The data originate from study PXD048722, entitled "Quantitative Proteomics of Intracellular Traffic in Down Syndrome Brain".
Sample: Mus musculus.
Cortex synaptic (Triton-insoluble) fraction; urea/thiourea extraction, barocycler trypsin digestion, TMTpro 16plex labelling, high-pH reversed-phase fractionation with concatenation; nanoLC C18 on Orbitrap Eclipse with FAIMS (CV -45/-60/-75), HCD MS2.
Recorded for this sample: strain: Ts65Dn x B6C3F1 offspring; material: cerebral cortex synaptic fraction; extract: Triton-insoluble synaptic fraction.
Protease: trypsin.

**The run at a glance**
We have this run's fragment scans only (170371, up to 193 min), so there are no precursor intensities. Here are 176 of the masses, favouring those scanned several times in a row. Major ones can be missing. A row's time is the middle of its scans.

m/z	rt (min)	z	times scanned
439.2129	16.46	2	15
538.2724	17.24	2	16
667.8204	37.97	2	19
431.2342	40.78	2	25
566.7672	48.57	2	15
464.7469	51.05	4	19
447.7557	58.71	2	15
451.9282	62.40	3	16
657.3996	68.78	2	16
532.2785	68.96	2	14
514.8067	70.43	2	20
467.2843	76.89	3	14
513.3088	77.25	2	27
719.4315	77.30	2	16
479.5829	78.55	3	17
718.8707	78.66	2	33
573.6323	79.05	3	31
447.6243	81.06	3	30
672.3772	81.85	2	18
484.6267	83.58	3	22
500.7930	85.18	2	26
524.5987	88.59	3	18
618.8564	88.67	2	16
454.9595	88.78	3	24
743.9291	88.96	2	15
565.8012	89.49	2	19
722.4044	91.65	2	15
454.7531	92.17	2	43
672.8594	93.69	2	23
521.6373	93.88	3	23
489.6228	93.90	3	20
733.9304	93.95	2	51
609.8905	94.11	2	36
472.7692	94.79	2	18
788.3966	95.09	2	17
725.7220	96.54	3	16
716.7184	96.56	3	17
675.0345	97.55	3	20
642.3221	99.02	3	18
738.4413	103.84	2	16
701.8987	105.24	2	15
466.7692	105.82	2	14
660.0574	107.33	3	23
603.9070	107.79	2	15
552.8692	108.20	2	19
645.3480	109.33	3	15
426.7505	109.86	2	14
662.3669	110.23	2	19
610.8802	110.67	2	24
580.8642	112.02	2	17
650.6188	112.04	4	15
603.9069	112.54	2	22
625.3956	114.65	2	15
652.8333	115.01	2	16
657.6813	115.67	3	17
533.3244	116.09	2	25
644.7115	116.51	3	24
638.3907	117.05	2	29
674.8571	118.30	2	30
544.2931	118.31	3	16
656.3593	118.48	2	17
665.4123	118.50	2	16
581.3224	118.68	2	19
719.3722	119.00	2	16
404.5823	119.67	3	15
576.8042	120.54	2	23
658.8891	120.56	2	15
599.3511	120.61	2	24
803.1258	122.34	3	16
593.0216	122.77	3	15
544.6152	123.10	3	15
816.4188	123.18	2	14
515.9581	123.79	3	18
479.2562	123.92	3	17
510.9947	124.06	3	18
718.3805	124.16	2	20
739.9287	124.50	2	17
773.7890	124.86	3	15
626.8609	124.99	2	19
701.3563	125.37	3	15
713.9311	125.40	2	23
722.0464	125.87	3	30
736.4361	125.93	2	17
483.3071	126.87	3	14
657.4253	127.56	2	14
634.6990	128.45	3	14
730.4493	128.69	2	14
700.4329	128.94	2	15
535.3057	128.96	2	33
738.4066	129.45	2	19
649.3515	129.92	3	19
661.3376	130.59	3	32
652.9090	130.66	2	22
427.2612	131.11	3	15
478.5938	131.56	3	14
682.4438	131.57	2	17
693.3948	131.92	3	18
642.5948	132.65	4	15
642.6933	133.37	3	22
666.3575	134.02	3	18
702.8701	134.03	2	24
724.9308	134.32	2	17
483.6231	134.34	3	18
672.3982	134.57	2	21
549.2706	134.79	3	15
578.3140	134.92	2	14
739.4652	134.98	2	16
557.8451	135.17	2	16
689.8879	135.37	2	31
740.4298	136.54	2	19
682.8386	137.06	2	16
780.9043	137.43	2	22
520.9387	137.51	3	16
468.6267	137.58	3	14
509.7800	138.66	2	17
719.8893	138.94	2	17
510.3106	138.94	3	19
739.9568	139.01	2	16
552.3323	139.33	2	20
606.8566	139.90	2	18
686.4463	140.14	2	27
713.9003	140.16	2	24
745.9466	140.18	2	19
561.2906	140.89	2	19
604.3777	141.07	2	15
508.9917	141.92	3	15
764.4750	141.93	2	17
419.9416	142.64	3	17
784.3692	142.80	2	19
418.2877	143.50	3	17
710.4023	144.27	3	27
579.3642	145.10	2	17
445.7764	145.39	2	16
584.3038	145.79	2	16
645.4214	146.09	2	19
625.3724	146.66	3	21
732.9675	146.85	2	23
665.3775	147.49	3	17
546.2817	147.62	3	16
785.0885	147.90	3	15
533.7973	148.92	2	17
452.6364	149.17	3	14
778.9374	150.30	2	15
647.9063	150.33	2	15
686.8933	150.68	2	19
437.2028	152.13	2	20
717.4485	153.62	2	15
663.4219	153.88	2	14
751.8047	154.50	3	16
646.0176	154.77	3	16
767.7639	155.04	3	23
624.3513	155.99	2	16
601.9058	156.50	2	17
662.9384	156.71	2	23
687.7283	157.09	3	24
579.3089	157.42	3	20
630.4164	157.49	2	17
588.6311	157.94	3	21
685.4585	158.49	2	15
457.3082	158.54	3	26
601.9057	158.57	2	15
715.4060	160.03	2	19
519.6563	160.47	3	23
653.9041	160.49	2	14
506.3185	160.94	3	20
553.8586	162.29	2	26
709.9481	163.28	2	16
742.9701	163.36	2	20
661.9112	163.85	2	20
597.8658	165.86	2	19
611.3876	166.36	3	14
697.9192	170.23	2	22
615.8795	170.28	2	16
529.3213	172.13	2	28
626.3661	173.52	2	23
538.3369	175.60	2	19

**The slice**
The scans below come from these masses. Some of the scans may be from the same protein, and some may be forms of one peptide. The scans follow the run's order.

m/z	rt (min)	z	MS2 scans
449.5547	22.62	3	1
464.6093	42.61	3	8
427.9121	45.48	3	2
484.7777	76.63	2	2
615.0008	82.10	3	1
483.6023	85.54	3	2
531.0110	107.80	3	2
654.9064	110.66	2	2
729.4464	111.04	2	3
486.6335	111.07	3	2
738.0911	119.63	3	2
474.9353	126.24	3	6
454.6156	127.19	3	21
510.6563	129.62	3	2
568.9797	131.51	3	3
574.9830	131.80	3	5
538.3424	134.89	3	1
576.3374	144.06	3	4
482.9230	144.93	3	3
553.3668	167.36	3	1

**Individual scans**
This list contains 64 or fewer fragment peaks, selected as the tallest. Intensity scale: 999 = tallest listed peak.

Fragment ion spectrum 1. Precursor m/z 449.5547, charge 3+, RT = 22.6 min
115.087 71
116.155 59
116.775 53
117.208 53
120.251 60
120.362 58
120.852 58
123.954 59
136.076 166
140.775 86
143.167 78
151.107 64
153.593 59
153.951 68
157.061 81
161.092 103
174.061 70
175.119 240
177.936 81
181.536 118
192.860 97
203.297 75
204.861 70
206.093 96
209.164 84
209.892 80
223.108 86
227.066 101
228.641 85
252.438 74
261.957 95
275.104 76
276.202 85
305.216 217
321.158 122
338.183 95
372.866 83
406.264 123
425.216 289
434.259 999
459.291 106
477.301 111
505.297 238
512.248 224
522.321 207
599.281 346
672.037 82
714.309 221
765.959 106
Peak assignments: 434.259 (b1), 599.281 (y5), 425.216 (y3), 175.119 (y1), 505.297 (b2), 512.248 (y4), 714.309 (y6), 305.216 (cleaved tag), 136.076 (immonium Y), 406.264 (a1), 321.158 (y2-NH3), 477.301 (a2), 338.183 (y2)
Rank 1: (tmtpro)-EAQDSSSYR (confident)

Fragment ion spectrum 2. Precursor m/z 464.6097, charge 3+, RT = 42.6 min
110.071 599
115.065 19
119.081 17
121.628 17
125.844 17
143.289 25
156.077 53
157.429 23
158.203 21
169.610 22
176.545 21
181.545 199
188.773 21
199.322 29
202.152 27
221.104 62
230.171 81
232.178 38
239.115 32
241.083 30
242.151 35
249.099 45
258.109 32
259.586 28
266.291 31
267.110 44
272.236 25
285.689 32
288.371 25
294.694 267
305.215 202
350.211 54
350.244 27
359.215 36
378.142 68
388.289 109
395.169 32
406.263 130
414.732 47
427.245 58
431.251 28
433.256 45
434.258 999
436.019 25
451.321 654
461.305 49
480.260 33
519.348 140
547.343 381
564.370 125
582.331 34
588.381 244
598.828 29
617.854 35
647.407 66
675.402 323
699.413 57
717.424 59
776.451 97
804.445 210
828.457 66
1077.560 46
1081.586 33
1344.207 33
Peak assignments: 451.321 (y1), 110.071 (immonium H), 294.694 (y2++), 588.381 (y2), 804.445 (b5), 305.215 (cleaved tag), 776.451 (a5)
Rank 1: (tmtpro)-DPSLSHK(tmtpro) (leaning)

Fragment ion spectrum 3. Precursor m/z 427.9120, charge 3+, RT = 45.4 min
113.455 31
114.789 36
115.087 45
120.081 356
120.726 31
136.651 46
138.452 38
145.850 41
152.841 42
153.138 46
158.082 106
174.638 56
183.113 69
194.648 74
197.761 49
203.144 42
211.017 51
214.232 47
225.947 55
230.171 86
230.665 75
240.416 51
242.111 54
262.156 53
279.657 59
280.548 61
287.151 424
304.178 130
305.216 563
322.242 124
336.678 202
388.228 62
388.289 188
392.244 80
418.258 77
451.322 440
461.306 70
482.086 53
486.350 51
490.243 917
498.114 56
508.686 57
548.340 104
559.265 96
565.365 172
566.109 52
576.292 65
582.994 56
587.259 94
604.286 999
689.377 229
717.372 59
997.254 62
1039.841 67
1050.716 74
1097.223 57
Peak assignments: 604.286 (b5), 490.243 (b4), 305.216 (cleaved tag), 451.322 (y1), 287.151 (b2-NH3), 120.081 (immonium F), 689.377 (a6), 565.365 (y2), 304.178 (b2), 548.340 (y2-NH3), 587.259 (b5-NH3), 576.292 (a5), 717.372 (b6)
Rank 1: FRADNLNK(tmtpro) (confident)

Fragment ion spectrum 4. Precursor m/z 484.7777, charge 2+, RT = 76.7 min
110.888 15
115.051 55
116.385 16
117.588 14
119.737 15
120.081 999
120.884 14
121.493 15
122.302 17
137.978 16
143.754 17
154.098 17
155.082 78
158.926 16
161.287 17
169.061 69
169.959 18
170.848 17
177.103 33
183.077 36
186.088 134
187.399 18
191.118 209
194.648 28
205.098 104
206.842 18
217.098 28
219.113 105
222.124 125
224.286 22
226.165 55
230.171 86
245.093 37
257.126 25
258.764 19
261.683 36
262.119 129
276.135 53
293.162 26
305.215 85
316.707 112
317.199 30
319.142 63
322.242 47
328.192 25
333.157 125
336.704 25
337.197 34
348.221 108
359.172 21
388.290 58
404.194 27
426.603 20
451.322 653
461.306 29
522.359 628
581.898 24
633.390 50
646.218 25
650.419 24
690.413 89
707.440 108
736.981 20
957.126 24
Peak assignments: 120.081 (immonium F), 451.322 (y1), 522.359 (y2), 186.088 (GQ internal), 262.119 (b3), 707.440 (y4), 205.098 (b2), 690.413 (y4-NH3), 305.215 (cleaved tag), 319.142 (b4), 115.051 (GG internal), 633.390 (y3-NH3), 177.103 (a2), 257.126 (GQA internal), 650.419 (y3)
Rank 1: FGGGQAK(tmtpro) (fairly confident)

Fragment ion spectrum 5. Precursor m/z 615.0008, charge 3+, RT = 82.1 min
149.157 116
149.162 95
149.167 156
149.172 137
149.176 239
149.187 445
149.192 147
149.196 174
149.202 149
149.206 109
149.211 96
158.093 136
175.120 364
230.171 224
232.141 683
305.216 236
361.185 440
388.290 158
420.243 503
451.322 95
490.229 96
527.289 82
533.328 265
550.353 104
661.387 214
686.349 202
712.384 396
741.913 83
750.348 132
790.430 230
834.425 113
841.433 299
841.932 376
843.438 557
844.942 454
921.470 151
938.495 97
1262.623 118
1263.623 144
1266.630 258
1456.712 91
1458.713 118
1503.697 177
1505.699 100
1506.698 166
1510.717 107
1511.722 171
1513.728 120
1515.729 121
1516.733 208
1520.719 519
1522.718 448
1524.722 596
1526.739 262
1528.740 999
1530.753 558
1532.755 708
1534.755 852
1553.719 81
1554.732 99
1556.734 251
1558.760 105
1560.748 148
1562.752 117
Peak assignments: 232.141 (y2), 420.243 (b1), 361.185 (y3), 712.384 (y9++), 175.120 (y1), 533.328 (b2), 305.216 (cleaved tag), 790.430 (b4), 661.387 (b3), 921.470 (b5), 158.093 (y1-NH3), 490.229 (y4), 741.913 (b7++), 527.289 (y6++)
Rank 1: (tmtpro)-DLQEMK(tmtpro)EEGR (confident)

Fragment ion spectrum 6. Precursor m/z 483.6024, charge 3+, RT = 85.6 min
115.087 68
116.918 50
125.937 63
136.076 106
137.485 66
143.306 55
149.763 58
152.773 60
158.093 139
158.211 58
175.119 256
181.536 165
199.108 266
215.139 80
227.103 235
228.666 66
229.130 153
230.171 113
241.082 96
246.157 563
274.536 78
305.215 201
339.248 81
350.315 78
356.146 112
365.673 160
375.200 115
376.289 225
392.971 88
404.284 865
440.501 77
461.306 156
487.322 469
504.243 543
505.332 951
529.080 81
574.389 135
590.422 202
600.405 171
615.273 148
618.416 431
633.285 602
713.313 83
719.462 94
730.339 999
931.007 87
Peak assignments: 730.339 (y6), 505.332 (b2), 404.284 (b1), 633.285 (y5), 246.157 (y2), 504.243 (y4), 487.322 (b2-H2O), 618.416 (b3), 199.108 (TP internal), 175.119 (y1), 227.103 (PE internal), 376.289 (a1), 590.422 (a3), 305.215 (cleaved tag), 600.405 (b3-H2O), 365.673 (y6++), 229.130 (y2-NH3), 615.273 (y5-H2O), 158.093 (y1-NH3), 375.200 (y3), 356.146 (PEE internal), 719.462 (b4), 713.313 (y6-NH3), 215.139 (TL internal)
Rank 1: (tmtpro)-VTLTPEEEAR (confident)

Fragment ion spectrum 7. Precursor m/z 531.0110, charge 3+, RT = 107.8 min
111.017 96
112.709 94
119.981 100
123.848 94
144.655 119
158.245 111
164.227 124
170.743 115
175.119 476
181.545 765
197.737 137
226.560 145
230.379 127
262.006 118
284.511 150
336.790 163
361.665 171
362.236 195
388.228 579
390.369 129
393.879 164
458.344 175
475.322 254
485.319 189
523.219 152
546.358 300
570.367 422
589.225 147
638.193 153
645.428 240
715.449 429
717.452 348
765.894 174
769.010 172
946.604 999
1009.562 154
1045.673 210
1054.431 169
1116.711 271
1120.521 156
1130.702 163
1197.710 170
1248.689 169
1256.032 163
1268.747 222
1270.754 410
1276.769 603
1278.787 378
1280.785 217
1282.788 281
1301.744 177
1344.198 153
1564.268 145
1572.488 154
Peak assignments: 946.604 (y5), 175.119 (y1), 546.358 (b3), 1116.711 (y7), 475.322 (b2), 645.428 (b4), 1045.673 (y6), 362.236 (b1)
Rank 1: (tmtpro)-GIAVPEK(tmtpro)LR (confident)

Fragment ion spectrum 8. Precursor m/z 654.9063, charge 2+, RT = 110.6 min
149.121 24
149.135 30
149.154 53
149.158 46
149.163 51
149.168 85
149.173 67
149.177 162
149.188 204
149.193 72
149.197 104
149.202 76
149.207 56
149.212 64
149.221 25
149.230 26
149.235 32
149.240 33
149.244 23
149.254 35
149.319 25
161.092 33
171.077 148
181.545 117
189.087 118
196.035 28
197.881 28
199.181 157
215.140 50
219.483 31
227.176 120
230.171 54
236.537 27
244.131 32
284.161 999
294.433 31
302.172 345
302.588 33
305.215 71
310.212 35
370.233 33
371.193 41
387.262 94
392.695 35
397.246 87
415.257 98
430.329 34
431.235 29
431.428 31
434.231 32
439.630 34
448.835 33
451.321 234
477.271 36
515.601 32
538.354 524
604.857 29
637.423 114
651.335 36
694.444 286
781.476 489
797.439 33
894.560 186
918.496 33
Peak assignments: 284.161 (b3-H2O), 538.354 (y2), 781.476 (y5), 302.172 (b3), 694.444 (y4), 451.321 (y1), 894.560 (y6), 199.181 (LI-CO internal), 171.077 (b2-H2O), 227.176 (LI internal), 189.087 (b2), 637.423 (y3), 415.257 (b4), 387.262 (a4), 397.246 (b4-H2O), 305.215 (cleaved tag), 215.140 (TL internal), 161.092 (a2), 244.131 (SGV internal)
Rank 1: STLIISGVSK(tmtpro) (confident)

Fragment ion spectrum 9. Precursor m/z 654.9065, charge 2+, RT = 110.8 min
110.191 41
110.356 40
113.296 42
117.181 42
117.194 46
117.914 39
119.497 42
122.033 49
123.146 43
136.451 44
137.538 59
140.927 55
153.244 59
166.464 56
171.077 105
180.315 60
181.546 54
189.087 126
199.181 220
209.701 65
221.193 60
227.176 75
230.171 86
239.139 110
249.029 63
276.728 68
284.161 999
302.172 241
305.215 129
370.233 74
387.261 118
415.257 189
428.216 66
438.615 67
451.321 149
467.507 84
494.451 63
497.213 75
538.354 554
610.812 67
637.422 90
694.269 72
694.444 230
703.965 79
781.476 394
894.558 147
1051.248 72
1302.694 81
Same precursor as scan 8 and at about the same time. The peaks in common include scan 8's b3, b4, y1, y2, y3, y4, y5 and y6.
Peak assignments: 284.161 (b3-H2O), 538.354 (y2), 781.476 (y5), 302.172 (b3), 694.444 (y4), 199.181 (LI-CO internal), 415.257 (b4), 451.321 (y1), 894.558 (y6), 305.215 (cleaved tag), 189.087 (b2), 387.261 (a4), 171.077 (b2-H2O), 637.422 (y3), 227.176 (LI internal)
Rank 1: STLIISGVSK(tmtpro) (confident)

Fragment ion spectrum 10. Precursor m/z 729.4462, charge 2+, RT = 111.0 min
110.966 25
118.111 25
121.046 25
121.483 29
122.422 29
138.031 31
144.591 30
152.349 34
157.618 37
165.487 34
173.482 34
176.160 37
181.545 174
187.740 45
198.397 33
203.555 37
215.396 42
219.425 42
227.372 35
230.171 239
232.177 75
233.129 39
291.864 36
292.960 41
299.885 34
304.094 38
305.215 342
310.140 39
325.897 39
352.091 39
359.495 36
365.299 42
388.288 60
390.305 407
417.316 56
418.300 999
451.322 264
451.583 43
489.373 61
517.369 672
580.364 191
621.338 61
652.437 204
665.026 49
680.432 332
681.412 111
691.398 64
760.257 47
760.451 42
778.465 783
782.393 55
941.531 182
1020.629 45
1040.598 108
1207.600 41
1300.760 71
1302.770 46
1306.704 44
Peak assignments: 418.300 (b1), 778.465 (y4), 517.369 (b2), 390.305 (a1), 305.215 (cleaved tag), 680.432 (b3), 451.322 (y1), 652.437 (a3), 580.364 (y2), 941.531 (y5), 681.412 (y3), 1040.598 (y6), 489.373 (a2), 760.451 (y4-H2O)
Rank 1: (tmtpro)-IVYPTEK(tmtpro) (confident)

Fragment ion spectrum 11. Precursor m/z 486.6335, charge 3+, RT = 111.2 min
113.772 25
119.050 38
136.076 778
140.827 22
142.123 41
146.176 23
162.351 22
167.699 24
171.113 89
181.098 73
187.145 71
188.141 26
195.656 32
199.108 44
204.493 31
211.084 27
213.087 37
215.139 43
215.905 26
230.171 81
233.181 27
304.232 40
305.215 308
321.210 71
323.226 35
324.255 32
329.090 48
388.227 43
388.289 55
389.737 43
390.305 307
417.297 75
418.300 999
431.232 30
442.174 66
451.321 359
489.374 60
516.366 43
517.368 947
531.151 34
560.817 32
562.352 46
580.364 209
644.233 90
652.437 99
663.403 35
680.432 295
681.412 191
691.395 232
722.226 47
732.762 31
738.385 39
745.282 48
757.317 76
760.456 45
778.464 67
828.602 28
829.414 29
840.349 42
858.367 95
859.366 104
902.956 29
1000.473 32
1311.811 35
The same neutral mass as scan 10, at another charge and at about the same time. Shared peaks include that scan's b1, b2, b3, y1, y2, y3 and y4.
Peak assignments: 418.300 (b1), 517.368 (b2), 136.076 (immonium Y), 451.321 (y1), 305.215 (cleaved tag), 390.305 (a1), 680.432 (b3), 580.364 (y2), 681.412 (y3), 652.437 (a3), 171.113 (PT-CO internal), 181.098 (PT-H2O internal), 778.464 (y4), 489.374 (a2), 562.352 (y2-H2O), 760.456 (y4-H2O), 199.108 (PT internal), 389.737 (y4++), 663.403 (y3-H2O)
Rank 1: (tmtpro)-IVYPTEK(tmtpro) (confident)

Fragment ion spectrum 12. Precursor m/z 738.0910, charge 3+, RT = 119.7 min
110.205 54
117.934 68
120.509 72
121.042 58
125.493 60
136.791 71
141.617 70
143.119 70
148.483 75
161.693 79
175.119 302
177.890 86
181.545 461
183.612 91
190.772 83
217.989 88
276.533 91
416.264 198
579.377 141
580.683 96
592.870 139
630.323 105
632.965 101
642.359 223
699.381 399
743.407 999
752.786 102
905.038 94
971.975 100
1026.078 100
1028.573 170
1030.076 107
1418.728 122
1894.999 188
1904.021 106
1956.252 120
Peak assignments: 743.407 (y6), 175.119 (y1), 642.359 (y5), 416.264 (y3), 592.870 (b6++), 1418.728 (y13)
Rank 1: (tmtpro)-GK(tmtpro)GFSVVADTPELQR (fairly confident)

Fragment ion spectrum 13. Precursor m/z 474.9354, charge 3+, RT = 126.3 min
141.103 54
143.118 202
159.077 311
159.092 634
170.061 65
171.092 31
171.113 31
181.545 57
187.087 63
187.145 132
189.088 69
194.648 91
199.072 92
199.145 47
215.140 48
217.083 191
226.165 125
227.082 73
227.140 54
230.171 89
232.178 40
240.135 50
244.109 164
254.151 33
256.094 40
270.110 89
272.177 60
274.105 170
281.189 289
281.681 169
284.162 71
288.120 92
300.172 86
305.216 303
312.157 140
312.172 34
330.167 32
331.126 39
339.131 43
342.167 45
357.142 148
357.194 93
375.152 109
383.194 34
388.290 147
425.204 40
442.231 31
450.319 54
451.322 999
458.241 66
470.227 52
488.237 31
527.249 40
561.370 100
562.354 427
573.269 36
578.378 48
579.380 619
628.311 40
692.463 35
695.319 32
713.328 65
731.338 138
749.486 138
Peak assignments: 451.322 (y1), 159.092 (immonium W), 579.380 (y2), 562.354 (y2-NH3), 159.077 (b2), 305.216 (cleaved tag), 143.118 (GI-CO internal), 217.083 (DT internal), 274.105 (b3), 281.681 (y2-NH3++), 244.109 (WG internal), 357.142 (b4-H2O), 312.157 (DTL-H2O internal), 731.338 (b7), 749.486 (y4), 187.145 (TL-CO internal), 226.165 (y1++), 375.152 (b4), 561.370 (y2-H2O), 357.194 (LWG internal), 199.072 (DT-H2O internal), 288.120 (ADT internal), 270.110 (ADT-H2O internal), 300.172 (LW internal), 189.088 (DT-CO internal), 458.241 (TLWG internal), 713.328 (b7-H2O), 272.177 (LW-CO internal), 470.227 (b5-H2O), 215.140 (TL internal), 256.094 (b3-H2O), 692.463 (y3), 330.167 (DTL internal), 171.113 (GI internal), 488.237 (b5)
Rank 1: SADTLWGIQK(tmtpro) (confident)

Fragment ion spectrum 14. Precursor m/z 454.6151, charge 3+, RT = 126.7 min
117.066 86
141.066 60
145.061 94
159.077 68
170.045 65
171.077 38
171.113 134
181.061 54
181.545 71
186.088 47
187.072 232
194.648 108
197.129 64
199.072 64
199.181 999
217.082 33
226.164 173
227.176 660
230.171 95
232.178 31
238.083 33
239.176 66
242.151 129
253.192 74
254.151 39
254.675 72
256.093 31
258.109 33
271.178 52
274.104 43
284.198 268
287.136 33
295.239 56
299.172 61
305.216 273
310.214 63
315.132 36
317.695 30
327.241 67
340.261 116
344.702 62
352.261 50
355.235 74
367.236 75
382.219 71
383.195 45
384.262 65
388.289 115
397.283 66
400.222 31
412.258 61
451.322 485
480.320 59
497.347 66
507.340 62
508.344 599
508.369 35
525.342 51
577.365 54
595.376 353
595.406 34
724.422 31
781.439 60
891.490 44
Peak assignments: 508.344 (y2), 451.322 (y1), 595.376 (y3), 305.216 (cleaved tag), 226.164 (y1++), 254.675 (y2++), 577.365 (y3-H2O)
Rank 1: (tmtpro)-ARPHSGK(tmtpro) isolated at M+1 (leaning)

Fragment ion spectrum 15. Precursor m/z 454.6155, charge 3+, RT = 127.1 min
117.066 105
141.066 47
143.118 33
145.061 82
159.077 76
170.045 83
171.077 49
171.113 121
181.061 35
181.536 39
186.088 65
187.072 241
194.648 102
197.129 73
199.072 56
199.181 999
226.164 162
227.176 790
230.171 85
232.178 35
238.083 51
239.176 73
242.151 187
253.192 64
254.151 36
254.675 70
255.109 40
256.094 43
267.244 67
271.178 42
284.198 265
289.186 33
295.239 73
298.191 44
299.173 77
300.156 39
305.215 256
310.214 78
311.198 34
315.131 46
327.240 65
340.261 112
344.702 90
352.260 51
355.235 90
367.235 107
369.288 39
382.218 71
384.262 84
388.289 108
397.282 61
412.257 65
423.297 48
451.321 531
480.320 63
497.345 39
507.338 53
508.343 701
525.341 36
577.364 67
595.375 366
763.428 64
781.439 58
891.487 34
Peak assignments: 508.343 (y2), 451.321 (y1), 595.375 (y3), 305.215 (cleaved tag), 226.164 (y1++), 254.675 (y2++), 577.364 (y3-H2O), 298.191 (y3++), 289.186 (y3-H2O++)
Rank 1: (tmtpro)-ARPHSGK(tmtpro) isolated at M+1 (leaning)

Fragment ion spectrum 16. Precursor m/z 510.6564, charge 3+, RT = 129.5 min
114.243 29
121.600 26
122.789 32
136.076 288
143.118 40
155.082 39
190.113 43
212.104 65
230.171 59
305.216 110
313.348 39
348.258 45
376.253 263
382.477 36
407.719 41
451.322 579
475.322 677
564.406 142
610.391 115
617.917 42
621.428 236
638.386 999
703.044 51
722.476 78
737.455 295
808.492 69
Peak assignments: 638.386 (b3), 475.322 (b2), 451.322 (y1), 737.455 (b4), 136.076 (immonium Y), 376.253 (b1), 621.428 (y3), 564.406 (y2), 610.391 (a3), 305.216 (cleaved tag), 722.476 (y4), 808.492 (b5), 348.258 (a1)
Rank 1: (tmtpro)-AVYVATGLK(tmtpro) (confident)

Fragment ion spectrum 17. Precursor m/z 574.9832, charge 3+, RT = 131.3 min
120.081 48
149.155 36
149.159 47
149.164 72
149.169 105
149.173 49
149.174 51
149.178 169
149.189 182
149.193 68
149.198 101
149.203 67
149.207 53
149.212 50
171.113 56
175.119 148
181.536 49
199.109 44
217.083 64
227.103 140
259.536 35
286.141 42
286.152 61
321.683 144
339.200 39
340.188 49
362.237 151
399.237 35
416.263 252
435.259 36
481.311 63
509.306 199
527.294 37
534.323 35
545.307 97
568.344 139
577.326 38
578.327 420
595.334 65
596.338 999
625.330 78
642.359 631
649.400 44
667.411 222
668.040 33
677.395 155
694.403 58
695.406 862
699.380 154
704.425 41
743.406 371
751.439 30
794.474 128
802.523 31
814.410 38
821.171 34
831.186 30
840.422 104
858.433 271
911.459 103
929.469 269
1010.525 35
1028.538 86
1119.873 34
Compared with scan 12, the neutral mass is about 489.32 Da lighter. The peaks in common include scan 12's y1, y3, y5 and y6.
Peak assignments: 596.338 (b3), 695.406 (b4), 642.359 (y5), 578.327 (b3-H2O), 743.406 (y6), 858.433 (y7), 929.469 (y8), 416.263 (y3), 667.411 (a4), 509.306 (b2), 677.395 (b4-H2O), 362.237 (b1), 175.119 (y1), 321.683 (y5++), 227.103 (PE internal), 568.344 (a3), 794.474 (b5), 840.422 (y7-H2O), 911.459 (y8-H2O), 545.307 (y4), 1028.538 (y9), 625.330 (y5-NH3), 217.083 (DT internal), 481.311 (a2), 286.152 (y2-NH3), 171.113 (VA internal), 340.188 (PEL internal), 120.081 (immonium F), 199.109 (TP internal), 286.141 (VAD internal), 527.294 (y4-H2O), 1010.525 (y9-H2O), 399.237 (y3-NH3)
Rank 1: (tmtpro)-GFSVVADTPELQR (confident)

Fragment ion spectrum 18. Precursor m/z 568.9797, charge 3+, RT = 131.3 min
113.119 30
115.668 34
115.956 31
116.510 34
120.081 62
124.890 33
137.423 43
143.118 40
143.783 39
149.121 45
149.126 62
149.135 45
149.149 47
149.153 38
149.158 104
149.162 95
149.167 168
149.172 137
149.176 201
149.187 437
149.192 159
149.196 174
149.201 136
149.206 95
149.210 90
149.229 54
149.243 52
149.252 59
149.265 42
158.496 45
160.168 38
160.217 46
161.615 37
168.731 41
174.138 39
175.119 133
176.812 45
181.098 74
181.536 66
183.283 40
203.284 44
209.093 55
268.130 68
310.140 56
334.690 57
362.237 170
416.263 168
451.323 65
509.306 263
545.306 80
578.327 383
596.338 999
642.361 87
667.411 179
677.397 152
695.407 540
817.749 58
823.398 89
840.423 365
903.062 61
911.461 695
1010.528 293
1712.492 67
Compared with scan 17, this peptide measures about 18.01 Da lighter. Shared peaks include that scan's b1, b2, b3, b4, y1, y3, y4 and y5. Shifted by that mass: scan 17's y7 to 840.423, y8 to 911.461, y9 to 1010.528.
Peak assignments: 596.338 (b3), 911.461 (y8), 695.407 (b4), 578.327 (b3-H2O), 840.423 (y7), 1010.528 (y9), 509.306 (b2), 667.411 (a4), 362.237 (b1), 416.263 (y3), 677.397 (b4-H2O), 175.119 (y1), 823.398 (y7-NH3), 642.361 (y5), 545.306 (y4), 181.098 (T(-h2o)P internal), 120.081 (immonium F), 310.140 (T(-h2o)PE internal)
Rank 1: (tmtpro)-GFSVVADT(-h2o)PELQR (leaning) or (tmtpro)-GFSVVAD(-h2o)TPELQR (doubtful)
Too few site-determining ions to place the modification firmly.

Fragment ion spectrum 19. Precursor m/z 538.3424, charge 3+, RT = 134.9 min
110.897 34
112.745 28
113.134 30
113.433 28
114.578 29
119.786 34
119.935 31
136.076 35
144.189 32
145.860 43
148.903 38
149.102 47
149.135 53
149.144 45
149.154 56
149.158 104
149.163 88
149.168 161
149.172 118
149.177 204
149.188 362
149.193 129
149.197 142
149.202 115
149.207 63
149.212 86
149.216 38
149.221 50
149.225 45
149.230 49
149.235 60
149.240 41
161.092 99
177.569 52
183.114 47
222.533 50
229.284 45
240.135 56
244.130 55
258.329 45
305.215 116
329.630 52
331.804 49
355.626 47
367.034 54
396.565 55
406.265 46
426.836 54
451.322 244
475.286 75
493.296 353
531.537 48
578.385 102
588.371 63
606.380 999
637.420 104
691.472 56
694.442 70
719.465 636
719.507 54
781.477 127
Compared with scan 9, this peptide measures about 304.21 Da heavier. Shared peaks include that scan's y1, y3, y4 and y5. Moved by the same mass: scan 9's b2 to 493.296, b3 to 606.380, b4 to 719.465.
Peak assignments: 606.380 (b3), 719.465 (b4), 493.296 (b2), 451.322 (y1), 781.477 (y5), 305.215 (cleaved tag), 637.420 (y3), 578.385 (a3), 475.286 (b2-H2O), 694.442 (y4), 588.371 (b3-H2O), 691.472 (a4), 244.130 (SGV internal)
Rank 1: (tmtpro)-STLIISGVSK(tmtpro) (confident)

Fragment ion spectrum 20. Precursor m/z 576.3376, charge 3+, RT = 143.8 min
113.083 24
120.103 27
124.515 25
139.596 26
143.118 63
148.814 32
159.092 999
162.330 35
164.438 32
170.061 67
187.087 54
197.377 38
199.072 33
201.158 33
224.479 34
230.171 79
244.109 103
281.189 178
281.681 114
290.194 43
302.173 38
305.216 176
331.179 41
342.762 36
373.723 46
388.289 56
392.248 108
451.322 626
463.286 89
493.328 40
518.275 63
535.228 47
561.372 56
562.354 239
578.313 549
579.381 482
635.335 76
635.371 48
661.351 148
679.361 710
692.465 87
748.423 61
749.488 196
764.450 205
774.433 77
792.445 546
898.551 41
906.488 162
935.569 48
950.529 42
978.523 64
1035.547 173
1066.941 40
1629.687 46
Against scan 13, this peptide measures about 304.21 Da heavier. Recurring here: scan 13's y1, y2, y3 and y4. Moved by the same mass: scan 13's b2 to 463.286, b3 to 578.313, b4 to 679.361, b5 to 792.445, b7 to 1035.547.
Peak assignments: 159.092 (immonium W), 679.361 (b4), 451.322 (y1), 578.313 (b3), 792.445 (b5), 579.381 (y2), 562.354 (y2-NH3), 764.450 (a5), 749.488 (y4), 305.216 (cleaved tag), 1035.547 (b7), 661.351 (b4-H2O), 281.681 (y2-NH3++), 392.248 (b1), 244.109 (WG internal), 463.286 (b2), 692.465 (y3), 774.433 (b5-H2O), 978.523 (b6), 561.372 (y2-H2O), 935.569 (y5), 290.194 (y2++), 950.529 (a6)
Rank 1: (tmtpro)-SADTLWGIQK(tmtpro) (confident)

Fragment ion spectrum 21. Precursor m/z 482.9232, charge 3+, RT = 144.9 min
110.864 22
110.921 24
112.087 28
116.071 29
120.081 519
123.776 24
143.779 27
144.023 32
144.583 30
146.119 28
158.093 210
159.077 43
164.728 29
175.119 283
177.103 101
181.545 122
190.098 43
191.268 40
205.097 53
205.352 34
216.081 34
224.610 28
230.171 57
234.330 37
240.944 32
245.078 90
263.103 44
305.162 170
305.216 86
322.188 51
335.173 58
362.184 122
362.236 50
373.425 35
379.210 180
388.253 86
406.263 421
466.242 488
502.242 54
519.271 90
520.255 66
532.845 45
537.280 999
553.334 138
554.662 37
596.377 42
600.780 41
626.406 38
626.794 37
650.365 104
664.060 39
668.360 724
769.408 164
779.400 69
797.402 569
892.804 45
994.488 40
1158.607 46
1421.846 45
Peak assignments: 537.280 (y5), 668.360 (b3), 797.402 (b4), 120.081 (immonium F), 466.242 (y4), 406.263 (b1), 175.119 (y1), 158.093 (y1-NH3), 379.210 (y3), 305.162 (y2-NH3), 769.408 (a4), 553.334 (b2), 362.184 (y3-NH3), 650.365 (y6), 177.103 (GF-CO internal), 519.271 (y5-H2O), 245.078 (DE internal), 305.216 (cleaved tag), 779.400 (y7), 520.255 (y5-NH3), 205.097 (GF internal), 322.188 (y2), 263.103 (FD internal), 159.077 (AS internal), 112.087 (immonium R-NH3)
Rank 1: (tmtpro)-TFDEIASGFR (confident)

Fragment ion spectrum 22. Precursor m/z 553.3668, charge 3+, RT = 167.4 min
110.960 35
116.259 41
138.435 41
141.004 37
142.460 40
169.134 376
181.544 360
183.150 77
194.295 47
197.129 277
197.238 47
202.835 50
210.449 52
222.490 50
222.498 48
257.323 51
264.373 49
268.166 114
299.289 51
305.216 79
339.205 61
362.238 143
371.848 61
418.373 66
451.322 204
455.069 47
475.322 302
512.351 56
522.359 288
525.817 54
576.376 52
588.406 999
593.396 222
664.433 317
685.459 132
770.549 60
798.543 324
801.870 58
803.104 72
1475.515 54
Peak assignments: 588.406 (b3), 169.134 (PV-CO internal), 798.543 (b5), 664.433 (y4), 475.322 (b2), 522.359 (y2), 197.129 (PV internal), 593.396 (y3), 451.322 (y1), 362.238 (b1), 685.459 (b4), 268.166 (PVA internal), 305.216 (cleaved tag), 339.205 (PVAA internal), 770.549 (a5)
Rank 1: (tmtpro)-GLLPIPVAAAK(tmtpro) (confident)

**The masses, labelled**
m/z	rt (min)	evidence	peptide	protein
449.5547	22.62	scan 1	(tmtpro)-EAQDSSSYR	Lasp1
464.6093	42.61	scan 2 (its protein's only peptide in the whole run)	(tmtpro)-DPSLSHK(tmtpro) (uncertain)	Fgd5, if the peptide is right (rests on one peptide)
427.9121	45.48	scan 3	FRADNLNK(tmtpro)	Sars1
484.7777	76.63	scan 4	FGGGQAK(tmtpro)	Mars1
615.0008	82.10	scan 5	(tmtpro)-DLQEMK(tmtpro)EEGR	Slc2a1
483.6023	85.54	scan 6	(tmtpro)-VTLTPEEEAR	Ldha
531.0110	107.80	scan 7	(tmtpro)-GIAVPEK(tmtpro)LR	Sars1
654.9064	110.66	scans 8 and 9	STLIISGVSK(tmtpro)	C2cd2l
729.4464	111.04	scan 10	(tmtpro)-IVYPTEK(tmtpro)	Lasp1
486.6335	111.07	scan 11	(tmtpro)-IVYPTEK(tmtpro)	Lasp1
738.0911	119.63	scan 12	(tmtpro)-GK(tmtpro)GFSVVADTPELQR	Lasp1
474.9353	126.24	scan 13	SADTLWGIQK(tmtpro)	Ldha
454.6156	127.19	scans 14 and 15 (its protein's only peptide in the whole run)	(tmtpro)-ARPHSGK(tmtpro) isolated at M+1 (uncertain)	Fgd5, if the peptide is right (rests on one peptide)
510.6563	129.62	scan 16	(tmtpro)-AVYVATGLK(tmtpro)	Micu3
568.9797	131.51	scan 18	(tmtpro)-GFSVVADT(-h2o)PELQR (site uncertain)	Lasp1
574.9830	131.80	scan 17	(tmtpro)-GFSVVADTPELQR	Lasp1
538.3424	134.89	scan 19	(tmtpro)-STLIISGVSK(tmtpro)	C2cd2l
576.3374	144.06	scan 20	(tmtpro)-SADTLWGIQK(tmtpro)	Ldha
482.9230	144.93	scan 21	(tmtpro)-TFDEIASGFR	Slc2a1
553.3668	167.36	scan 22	(tmtpro)-GLLPIPVAAAK(tmtpro)	Micu3

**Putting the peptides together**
- Scans 1, 10, 11, 12, 17 and 18: 4 peptides of LIM and SH3 domain protein 1 (Lasp1, Q61792). These scans cover residues 11-17, 95-109 and 145-153 of its 263 residues.
- Scans 3 and 7: 2 peptides of Serine--tRNA ligase, cytoplasmic (Sars1, P26638). These scans cover residues 48-55 and 449-457 of its 512 residues.
- Scans 5 and 21: 2 peptides of Solute carrier family 2, facilitated glucose transporter member 1 (Slc2a1, P17809). These scans cover residues 240-249 and 459-468 of its 492 residues.
- Scans 6, 13 and 20: 2 peptides of L-lactate dehydrogenase A chain (Ldha, P06151). These scans cover residues 306-315 and 319-328 of its 332 residues.
- Scans 16 and 22: 2 peptides of Calcium uptake protein 3, mitochondrial (Micu3, Q9CTY5). These scans cover residues 108-118 and 454-462 of its 523 residues.